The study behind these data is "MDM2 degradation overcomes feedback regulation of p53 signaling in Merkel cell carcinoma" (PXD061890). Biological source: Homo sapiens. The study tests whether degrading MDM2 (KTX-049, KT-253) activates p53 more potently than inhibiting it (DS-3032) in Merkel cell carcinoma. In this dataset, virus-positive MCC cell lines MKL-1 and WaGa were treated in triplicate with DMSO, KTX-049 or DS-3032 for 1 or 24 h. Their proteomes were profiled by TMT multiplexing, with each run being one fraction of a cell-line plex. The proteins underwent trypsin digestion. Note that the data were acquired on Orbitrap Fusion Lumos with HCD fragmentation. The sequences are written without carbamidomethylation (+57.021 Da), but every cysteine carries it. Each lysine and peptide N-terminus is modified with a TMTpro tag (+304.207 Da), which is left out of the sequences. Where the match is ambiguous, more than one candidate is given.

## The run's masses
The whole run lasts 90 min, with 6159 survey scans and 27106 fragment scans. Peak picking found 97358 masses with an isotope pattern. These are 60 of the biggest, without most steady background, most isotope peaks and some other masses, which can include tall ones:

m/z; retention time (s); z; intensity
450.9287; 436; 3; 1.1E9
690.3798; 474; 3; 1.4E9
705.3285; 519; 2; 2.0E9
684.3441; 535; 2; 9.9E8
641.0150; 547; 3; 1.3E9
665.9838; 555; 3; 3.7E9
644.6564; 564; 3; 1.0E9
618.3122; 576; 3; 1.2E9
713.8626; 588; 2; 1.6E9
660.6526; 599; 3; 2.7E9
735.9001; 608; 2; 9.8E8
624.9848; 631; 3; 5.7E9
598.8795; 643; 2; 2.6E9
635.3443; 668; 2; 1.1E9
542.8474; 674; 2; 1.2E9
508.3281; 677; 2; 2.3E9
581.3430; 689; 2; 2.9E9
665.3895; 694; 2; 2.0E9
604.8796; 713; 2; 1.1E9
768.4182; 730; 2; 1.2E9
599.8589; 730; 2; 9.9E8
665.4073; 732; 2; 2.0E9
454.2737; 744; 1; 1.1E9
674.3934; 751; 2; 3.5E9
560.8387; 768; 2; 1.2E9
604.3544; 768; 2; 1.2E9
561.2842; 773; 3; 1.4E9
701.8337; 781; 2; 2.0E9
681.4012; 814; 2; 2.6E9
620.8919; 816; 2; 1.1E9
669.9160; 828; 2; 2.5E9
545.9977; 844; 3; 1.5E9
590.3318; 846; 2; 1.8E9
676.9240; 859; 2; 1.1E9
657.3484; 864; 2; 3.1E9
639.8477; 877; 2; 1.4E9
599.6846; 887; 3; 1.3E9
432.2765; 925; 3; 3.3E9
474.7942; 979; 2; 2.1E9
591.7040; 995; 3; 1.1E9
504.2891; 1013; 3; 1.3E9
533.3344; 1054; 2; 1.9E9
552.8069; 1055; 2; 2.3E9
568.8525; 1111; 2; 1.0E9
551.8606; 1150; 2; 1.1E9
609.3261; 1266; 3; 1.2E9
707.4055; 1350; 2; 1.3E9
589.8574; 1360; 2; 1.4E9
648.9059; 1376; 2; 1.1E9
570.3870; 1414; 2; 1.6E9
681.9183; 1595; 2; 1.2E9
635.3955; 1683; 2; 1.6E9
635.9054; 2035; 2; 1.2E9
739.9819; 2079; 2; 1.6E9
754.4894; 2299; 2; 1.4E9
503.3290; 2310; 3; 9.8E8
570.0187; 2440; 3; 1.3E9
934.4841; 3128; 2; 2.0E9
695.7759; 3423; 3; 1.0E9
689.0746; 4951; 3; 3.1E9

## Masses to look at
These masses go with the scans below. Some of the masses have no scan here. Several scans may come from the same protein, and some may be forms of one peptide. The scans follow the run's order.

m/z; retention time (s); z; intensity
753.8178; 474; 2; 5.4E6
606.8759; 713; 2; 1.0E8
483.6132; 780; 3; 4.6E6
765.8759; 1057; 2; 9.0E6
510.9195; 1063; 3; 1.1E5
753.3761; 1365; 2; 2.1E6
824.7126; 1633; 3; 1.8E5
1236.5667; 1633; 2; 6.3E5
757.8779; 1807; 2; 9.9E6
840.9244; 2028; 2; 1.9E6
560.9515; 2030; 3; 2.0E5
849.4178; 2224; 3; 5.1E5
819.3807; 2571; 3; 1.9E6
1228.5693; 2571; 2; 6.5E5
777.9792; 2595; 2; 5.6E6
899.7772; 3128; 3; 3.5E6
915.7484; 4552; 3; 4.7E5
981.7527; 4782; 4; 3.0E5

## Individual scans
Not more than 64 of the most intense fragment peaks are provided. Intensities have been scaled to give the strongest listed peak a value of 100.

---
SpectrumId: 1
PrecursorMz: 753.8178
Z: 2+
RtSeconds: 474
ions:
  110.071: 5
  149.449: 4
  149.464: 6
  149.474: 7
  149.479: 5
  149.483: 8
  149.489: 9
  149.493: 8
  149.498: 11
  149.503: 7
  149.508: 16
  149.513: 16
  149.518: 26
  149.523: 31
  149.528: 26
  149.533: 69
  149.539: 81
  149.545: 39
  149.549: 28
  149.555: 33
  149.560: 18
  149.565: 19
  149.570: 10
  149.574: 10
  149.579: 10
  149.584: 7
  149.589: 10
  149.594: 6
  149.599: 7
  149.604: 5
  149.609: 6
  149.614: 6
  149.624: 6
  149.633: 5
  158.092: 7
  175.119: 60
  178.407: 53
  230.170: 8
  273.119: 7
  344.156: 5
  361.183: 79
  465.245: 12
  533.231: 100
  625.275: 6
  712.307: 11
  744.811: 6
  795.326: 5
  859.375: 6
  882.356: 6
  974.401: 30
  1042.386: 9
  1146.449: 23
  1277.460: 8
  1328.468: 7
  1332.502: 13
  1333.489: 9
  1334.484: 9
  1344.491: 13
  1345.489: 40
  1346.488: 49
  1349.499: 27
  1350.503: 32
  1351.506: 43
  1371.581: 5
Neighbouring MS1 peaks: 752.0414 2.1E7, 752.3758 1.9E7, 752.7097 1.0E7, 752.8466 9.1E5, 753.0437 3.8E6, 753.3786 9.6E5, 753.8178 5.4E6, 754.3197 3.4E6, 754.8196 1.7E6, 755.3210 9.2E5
Identified fragments:
158.092: y1-NH3
175.119: y1
273.119: y2-NH3
344.156: y3-NH3
361.183: y3
465.245: b1
533.231: y5
625.275: b2
712.307: b3
744.811: precursor-H2O²⁺
795.326: y7
859.375: b4
882.356: y8
974.401: b5
1042.386: y9
1146.449: b7
1332.502: b9
ID: CCSFDGDADR
Est. probability: 0.99

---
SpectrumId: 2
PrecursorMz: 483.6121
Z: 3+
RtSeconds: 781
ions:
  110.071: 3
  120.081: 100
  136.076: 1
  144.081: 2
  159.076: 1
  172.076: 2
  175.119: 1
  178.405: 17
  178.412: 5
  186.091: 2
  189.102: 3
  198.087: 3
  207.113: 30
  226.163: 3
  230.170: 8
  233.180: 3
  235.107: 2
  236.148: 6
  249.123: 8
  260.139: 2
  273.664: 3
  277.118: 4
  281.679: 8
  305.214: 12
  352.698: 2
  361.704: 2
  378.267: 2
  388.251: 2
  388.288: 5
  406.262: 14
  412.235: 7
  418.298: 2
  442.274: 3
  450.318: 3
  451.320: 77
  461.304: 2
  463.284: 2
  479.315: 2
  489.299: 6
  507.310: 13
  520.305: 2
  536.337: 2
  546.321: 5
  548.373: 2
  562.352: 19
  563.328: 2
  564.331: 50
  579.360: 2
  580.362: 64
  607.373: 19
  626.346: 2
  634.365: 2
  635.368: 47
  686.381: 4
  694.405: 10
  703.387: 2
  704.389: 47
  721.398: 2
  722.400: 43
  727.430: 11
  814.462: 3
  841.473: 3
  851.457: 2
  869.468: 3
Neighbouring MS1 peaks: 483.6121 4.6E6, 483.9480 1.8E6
Identified fragments:
120.081: imm F
159.076: int TG
207.113: int SF-CO
226.163: y1²⁺
235.107: int SF
249.123: int FE-CO
277.118: int FE
281.679: y2-H2O²⁺
305.214: cleaved tag
378.267: a1
406.262: b1
451.320: y1
479.315: a2
489.299: b2-H2O
507.310: b2
536.337: a3
546.321: b3-H2O
562.352: y2-H2O
564.331: b3
580.362: y2
607.373: a4
635.368: b4
694.405: a5
704.389: b5-H2O
722.400: b5
727.430: y3
814.462: y4
841.473: a6
851.457: b6-H2O
869.468: b6
ID: TTGASFEK
Est. probability: 0.99

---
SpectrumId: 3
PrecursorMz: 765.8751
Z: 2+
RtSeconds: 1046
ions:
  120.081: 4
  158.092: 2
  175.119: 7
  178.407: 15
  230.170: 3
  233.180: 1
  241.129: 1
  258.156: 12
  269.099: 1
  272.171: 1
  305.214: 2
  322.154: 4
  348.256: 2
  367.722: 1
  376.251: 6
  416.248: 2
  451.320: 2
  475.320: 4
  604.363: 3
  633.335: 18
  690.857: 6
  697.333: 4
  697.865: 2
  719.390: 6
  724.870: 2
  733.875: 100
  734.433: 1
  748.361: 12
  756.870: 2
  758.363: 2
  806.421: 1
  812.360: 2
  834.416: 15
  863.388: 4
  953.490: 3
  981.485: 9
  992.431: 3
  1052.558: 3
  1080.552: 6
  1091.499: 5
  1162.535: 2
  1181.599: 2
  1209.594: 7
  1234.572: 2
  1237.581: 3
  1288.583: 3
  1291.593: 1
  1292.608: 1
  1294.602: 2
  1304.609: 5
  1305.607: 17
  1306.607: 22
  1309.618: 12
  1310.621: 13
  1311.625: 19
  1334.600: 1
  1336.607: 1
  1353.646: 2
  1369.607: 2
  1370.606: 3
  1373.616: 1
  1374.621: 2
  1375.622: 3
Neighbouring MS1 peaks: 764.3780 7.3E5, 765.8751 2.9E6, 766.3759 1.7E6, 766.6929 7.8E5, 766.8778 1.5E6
Identified fragments:
120.081: imm F
158.092: y1-NH3
175.119: y1
258.156: y2-CH4SO
305.214: cleaved tag
322.154: y2
348.256: a1
376.251: b1
475.320: b2
604.363: b3
633.335: y5-CH4SO
697.333: y5
719.390: b4
733.875: precursor-CH4SO²⁺
748.361: y6-CH4SO
756.870: precursor-H2O²⁺
806.421: a5
812.360: y6
834.416: b5
863.388: y7-CH4SO
953.490: a6
981.485: b6
992.431: y8-CH4SO
1052.558: a7
1080.552: b7
1091.499: y9-CH4SO
1181.599: a8
1209.594: b8
ID: AVEDDFVEM[Oxidation]R
Est. probability: 0.99

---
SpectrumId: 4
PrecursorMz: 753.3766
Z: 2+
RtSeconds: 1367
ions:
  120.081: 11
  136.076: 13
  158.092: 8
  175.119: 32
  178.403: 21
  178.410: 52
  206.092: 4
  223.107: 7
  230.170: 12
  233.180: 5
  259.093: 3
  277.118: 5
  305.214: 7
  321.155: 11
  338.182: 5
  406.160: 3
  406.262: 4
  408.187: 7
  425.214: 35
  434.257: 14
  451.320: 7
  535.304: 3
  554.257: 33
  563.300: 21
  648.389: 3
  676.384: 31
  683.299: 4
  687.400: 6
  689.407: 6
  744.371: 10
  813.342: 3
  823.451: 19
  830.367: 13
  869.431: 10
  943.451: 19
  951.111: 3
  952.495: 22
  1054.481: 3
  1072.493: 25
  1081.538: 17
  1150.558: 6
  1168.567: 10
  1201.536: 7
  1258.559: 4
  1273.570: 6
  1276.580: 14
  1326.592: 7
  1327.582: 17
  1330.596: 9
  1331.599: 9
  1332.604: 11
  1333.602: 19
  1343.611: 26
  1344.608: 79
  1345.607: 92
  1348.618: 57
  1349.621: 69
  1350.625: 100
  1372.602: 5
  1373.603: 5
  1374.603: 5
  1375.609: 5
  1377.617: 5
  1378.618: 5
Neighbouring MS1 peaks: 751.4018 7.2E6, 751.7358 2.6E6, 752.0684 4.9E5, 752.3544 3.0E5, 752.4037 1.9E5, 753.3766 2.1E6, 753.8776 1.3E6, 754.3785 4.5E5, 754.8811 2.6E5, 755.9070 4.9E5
Identified fragments:
120.081: imm F
136.076: imm Y
158.092: y1-NH3
175.119: y1
305.214: cleaved tag
321.155: y2-NH3
338.182: y2
406.160: int FEE
406.262: a1
408.187: y3-NH3
425.214: y3
434.257: b1
535.304: a2
554.257: y4
563.300: b2
648.389: a3
676.384: b3
683.299: y5
744.371: precursor-H2O²⁺
813.342: y6-NH3
823.451: b4
830.367: y6
943.451: y7
952.495: b5
1054.481: y8-H2O
1072.493: y8
1081.538: b6
1150.558: b7-H2O
1168.567: b7
ID: EEIFEESYR
Est. probability: 0.99

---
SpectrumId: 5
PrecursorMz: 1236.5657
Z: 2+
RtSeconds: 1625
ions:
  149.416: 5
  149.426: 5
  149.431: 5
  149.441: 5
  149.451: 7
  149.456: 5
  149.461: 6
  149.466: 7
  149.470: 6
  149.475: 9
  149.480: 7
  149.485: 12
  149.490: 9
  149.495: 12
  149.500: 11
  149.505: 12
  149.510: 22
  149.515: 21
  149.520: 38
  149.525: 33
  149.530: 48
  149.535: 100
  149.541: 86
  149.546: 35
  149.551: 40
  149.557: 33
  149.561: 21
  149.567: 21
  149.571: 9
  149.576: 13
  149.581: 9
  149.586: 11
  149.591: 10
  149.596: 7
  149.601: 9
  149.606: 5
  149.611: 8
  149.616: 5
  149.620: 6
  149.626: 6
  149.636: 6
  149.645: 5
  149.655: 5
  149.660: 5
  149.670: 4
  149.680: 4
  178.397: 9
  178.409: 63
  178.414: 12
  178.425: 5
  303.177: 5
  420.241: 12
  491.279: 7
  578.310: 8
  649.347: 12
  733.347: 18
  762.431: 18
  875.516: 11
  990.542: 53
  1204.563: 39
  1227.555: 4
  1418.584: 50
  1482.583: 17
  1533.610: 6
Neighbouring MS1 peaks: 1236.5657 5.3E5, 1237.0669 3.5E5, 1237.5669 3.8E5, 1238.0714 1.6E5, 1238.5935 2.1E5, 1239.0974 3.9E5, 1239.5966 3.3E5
Identified fragments:
303.177: y2
420.241: b1
491.279: b2
578.310: b3
649.347: b4
733.347: y6
762.431: b5
875.516: b6
990.542: b7
1204.563: precursor-CH4SO²⁺
1227.555: precursor-H2O²⁺
1418.584: y12-CH4SO
1482.583: y12
1533.610: y13-CH4SO
ID: DASALLDPM[Oxidation]ECTDTAEEQR
Est. probability: 0.90

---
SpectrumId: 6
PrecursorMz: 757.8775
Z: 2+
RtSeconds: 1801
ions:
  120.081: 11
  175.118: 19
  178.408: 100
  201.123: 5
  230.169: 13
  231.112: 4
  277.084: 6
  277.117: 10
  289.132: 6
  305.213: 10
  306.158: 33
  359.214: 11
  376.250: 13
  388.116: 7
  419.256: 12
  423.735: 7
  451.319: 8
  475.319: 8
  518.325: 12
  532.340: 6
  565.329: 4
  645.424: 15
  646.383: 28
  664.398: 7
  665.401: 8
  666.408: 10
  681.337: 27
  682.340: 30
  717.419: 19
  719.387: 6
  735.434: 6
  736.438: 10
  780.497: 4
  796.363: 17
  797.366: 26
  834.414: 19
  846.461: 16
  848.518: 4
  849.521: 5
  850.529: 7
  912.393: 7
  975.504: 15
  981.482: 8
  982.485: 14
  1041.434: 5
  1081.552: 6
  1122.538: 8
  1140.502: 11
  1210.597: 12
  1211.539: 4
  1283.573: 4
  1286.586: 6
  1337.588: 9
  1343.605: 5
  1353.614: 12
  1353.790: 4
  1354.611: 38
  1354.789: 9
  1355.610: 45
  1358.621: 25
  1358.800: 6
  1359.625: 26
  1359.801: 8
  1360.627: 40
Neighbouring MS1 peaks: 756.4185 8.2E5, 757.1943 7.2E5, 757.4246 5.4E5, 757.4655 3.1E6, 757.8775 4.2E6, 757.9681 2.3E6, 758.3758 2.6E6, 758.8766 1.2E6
Compared with scan 3, the neutral mass is about 16.00 Da lighter. Recurring here: scan 3's b1, b2, b4, b5, b6 and y1. Shifted by that mass: that scan's y2 to 306.158, y5 to 681.337, y6 to 796.363.
Identified fragments:
120.081: imm F
175.118: y1
289.132: y2-NH3
305.213: cleaved tag
306.158: y2
376.250: b1
475.319: b2
681.337: y5
719.387: b4
796.363: y6
834.414: b5
981.482: b6
ID: AVEDDFVEMR
Est. probability: 0.99

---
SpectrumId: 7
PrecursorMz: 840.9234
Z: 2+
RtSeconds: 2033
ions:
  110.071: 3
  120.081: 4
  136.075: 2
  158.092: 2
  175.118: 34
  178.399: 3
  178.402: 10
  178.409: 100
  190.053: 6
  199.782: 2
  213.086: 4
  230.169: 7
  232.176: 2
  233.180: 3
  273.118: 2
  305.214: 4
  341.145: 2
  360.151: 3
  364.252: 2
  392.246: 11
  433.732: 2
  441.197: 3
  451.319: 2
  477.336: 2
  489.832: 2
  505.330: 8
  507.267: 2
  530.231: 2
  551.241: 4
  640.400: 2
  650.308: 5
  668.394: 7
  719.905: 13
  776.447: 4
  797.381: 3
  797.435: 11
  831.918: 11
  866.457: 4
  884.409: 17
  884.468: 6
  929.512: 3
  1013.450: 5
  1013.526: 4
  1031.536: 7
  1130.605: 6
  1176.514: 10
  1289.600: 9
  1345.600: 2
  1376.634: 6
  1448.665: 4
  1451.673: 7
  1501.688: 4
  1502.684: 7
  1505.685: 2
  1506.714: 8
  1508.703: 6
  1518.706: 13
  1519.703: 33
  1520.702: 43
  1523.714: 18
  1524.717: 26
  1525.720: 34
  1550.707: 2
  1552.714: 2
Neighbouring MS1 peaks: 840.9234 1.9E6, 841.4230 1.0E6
Identified fragments:
120.081: imm F
136.075: imm Y
158.092: y1-NH3
175.118: y1
273.118: y2-NH3
305.214: cleaved tag
360.151: y3-NH3
364.252: a1
392.246: b1
477.336: a2
505.330: b2
551.241: y5
640.400: a3
650.308: y6
668.394: b3
797.381: y7
797.435: b4
831.918: precursor-H2O²⁺
866.457: b5-H2O
884.409: y8
884.468: b5
1013.450: y9
1013.526: b6-H2O
1031.536: b6
1130.605: b7
1176.514: y10
1289.600: y11
1506.714: b11
ID: SLYESFVSSSDR
Est. probability: 0.99

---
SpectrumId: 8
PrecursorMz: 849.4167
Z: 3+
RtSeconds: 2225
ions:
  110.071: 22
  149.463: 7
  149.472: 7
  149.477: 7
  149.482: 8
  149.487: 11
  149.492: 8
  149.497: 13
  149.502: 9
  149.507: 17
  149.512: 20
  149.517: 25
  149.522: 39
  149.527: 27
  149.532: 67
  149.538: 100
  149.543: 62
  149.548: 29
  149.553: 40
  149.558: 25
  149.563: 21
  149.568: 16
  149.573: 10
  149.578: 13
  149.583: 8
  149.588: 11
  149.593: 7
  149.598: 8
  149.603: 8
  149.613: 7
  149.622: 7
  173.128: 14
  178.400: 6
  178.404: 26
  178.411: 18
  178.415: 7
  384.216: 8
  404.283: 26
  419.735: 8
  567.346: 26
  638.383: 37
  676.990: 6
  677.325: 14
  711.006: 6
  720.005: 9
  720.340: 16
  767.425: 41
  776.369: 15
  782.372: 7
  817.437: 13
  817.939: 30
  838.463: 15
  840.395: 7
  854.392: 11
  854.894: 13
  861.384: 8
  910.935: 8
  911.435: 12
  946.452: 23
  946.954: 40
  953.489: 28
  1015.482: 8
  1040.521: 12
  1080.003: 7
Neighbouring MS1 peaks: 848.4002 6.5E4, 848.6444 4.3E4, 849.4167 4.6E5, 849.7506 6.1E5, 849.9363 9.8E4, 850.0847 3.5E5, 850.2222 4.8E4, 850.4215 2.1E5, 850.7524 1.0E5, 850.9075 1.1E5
Identified fragments:
110.071: imm H
404.283: b1
567.346: b2
638.383: b3
767.425: b4
838.463: b5
854.392: b13²⁺
854.894: y16²⁺
910.935: b14²⁺
911.435: b14²⁺+i
946.452: b15²⁺
946.954: b15²⁺+i
953.489: b6
1040.521: b7
ID: VYAEADSQESADHLAHEVSLA
Est. probability: 0.99

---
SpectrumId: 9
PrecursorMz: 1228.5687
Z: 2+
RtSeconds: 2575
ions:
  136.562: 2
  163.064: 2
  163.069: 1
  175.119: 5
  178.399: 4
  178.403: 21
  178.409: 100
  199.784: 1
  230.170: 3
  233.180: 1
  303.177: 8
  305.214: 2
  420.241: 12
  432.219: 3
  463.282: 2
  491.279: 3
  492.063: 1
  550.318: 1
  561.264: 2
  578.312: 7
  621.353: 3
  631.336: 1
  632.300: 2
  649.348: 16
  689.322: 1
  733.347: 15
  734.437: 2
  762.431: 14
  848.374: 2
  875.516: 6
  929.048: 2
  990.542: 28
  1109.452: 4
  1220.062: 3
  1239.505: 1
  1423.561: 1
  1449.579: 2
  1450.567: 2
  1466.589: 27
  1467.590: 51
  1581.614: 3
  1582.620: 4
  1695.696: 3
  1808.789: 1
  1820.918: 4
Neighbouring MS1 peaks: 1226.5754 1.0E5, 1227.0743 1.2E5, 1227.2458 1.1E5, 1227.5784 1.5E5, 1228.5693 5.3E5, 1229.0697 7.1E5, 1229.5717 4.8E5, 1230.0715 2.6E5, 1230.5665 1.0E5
Relative to scan 5, the neutral mass is about 15.99 Da lighter. Recurring here: that scan's b2, b3, b4, b5, b6, b7, y2 and y6. Shifted by that mass: that scan's y12 to 1466.589.
Identified fragments:
175.119: y1
303.177: y2
305.214: cleaved tag
420.241: b1
432.219: y3
463.282: a2
491.279: b2
550.318: a3
561.264: y4
578.312: b3
621.353: a4
631.336: b4-H2O
632.300: y5
649.348: b4
733.347: y6
734.437: a5
762.431: b5
848.374: y7
875.516: b6
990.542: b7
1109.452: y9
1220.062: precursor-NH3²⁺
1466.589: y12
1581.614: y13
1582.620: y13+i
ID: DASALLDPMECTDTAEEQR
Est. probability: 0.99

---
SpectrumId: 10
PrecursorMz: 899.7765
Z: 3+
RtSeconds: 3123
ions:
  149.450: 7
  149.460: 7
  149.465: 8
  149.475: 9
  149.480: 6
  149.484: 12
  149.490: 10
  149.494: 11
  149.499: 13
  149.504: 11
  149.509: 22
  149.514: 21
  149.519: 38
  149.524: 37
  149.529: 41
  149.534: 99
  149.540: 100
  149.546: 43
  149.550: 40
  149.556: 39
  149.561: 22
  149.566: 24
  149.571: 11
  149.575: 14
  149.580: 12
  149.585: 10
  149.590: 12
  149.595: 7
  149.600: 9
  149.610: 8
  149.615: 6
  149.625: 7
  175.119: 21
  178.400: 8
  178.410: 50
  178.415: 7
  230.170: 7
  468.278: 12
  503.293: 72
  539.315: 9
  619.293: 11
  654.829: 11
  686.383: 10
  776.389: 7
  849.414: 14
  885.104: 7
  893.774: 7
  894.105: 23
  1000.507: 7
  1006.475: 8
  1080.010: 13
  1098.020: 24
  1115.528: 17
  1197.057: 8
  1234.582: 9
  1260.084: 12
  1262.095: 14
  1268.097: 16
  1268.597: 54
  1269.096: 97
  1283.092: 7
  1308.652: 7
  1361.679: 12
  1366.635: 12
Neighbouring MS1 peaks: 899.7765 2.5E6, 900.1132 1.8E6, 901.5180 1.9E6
Identified fragments: no ion series assigned
ID: unidentified

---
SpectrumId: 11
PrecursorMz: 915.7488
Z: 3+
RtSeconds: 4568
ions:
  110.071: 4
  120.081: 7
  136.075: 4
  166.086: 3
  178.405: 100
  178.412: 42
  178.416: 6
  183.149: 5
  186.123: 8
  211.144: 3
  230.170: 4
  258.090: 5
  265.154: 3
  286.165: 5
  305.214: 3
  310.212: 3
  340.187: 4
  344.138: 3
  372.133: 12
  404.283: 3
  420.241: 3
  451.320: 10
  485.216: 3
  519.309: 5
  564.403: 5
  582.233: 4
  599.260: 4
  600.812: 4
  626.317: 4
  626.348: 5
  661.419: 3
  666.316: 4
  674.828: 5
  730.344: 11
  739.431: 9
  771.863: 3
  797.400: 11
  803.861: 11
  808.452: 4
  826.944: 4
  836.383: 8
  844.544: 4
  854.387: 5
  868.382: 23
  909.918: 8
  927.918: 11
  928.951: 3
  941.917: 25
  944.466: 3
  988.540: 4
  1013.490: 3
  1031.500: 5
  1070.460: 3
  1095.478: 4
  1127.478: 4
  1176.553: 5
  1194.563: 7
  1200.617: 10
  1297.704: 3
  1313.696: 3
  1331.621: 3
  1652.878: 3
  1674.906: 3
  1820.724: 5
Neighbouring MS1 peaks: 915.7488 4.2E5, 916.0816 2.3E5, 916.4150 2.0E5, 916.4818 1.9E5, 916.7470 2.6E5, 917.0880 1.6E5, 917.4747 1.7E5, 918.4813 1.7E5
Identified fragments:
110.071: imm H
120.081: imm F
136.075: imm Y
166.086: y1
265.154: y2
305.214: cleaved tag
372.133: int PCN
404.283: b1
485.216: int PCNI
519.309: b2
599.260: int PCNIN
666.316: b8²⁺
730.344: b9²⁺
797.400: b4
803.861: b10²⁺
868.382: b11²⁺
941.917: b12²⁺
944.466: b5
1013.490: b6-H2O
1031.500: b6
1070.460: b14²⁺
1127.478: b15²⁺
1176.553: b7-H2O
1194.563: b7
1331.621: b8
ID: VDYDFSYHQM[Oxidation]EFPCNINVF
Est. probability: 0.99

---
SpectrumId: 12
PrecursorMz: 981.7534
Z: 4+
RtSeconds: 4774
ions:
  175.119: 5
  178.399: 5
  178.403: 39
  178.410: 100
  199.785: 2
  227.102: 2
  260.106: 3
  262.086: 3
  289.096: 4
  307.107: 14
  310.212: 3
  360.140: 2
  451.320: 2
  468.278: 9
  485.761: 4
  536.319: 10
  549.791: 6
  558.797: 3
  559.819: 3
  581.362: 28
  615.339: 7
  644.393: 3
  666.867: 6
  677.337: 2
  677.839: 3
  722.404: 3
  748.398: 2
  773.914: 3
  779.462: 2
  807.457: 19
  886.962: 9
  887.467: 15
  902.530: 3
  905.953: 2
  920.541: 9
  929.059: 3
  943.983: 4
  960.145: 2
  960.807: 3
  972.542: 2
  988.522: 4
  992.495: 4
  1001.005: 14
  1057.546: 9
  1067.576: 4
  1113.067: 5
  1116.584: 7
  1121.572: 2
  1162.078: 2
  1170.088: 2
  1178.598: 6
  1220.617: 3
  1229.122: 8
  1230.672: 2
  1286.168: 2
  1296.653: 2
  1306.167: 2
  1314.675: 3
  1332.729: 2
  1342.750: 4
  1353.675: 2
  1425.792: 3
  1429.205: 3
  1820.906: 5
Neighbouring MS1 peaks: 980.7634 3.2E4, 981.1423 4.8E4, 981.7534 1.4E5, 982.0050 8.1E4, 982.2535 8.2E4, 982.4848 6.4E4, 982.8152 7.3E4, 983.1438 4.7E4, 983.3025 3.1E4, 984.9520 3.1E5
Identified fragments:
175.119: y1
227.102: int PE
262.086: int M[Oxidation]N
468.278: b1
536.319: y4
559.819: y9²⁺
581.362: b2
666.867: y11²⁺
748.398: y6
773.914: y13²⁺
779.462: a4
807.457: b4
886.962: y15²⁺
887.467: y7-NH3
902.530: b5-H2O
920.541: b5
943.983: y16²⁺
988.522: y8-NH3
992.495: y17-NH3²⁺
1001.005: y17²⁺
1057.546: y18²⁺
1067.576: b6
1113.067: y19-NH3²⁺
1121.572: y19²⁺
1170.088: y20-NH3²⁺
1178.598: y20²⁺
1220.617: y21-NH3²⁺
1229.122: y21²⁺
1296.653: b8
1332.729: y11
1353.675: b9
ID: YLPEIM[Oxidation]NDGLTNQINNPEVDVDITRPDTFIR selected as M+1
Est. probability: 0.99

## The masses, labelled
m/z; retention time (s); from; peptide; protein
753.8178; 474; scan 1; CCSFDGDADR; PGM3
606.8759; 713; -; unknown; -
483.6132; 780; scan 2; TTGASFEK; SCAMP1
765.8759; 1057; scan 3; AVEDDFVEM[Oxidation]R; MCMBP
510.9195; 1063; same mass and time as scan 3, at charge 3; AVEDDFVEM[Oxidation]R; MCMBP
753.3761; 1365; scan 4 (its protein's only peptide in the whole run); EEIFEESYR; SMURF1 (or a close relative) (rests on one peptide)
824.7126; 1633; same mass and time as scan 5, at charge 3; DASALLDPM[Oxidation]ECTDTAEEQR; MCMBP
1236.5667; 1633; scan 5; DASALLDPM[Oxidation]ECTDTAEEQR; MCMBP
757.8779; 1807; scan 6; AVEDDFVEMR; MCMBP
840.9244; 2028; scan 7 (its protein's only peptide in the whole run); SLYESFVSSSDR; NELFE (rests on one peptide)
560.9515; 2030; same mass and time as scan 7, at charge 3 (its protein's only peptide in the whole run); SLYESFVSSSDR; NELFE (rests on one peptide)
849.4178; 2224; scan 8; VYAEADSQESADHLAHEVSLA; PGM3
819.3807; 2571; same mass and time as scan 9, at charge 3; DASALLDPMECTDTAEEQR; MCMBP
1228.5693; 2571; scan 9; DASALLDPMECTDTAEEQR; MCMBP
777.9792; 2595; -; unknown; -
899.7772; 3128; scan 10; unknown; -
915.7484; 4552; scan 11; VDYDFSYHQM[Oxidation]EFPCNINVF; MCMBP
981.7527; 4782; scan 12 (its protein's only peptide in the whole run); YLPEIM[Oxidation]NDGLTNQINNPEVDVDITRPDTFIR selected as M+1; GPC6 (rests on one peptide)

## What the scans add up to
- Scans 1 and 8: 2 peptides of Phosphoacetylglucosamine mutase (PGM3, O95394). These scans cover residues 272-281 and 506-526 of its 542 residues.
- Scans 3, 5, 6, 9 and 11: 3 peptides of Mini-chromosome maintenance complex-binding protein (MCMBP, Q9BTE3). These scans cover residues 277-295, 488-506 and 572-581 of its 642 residues.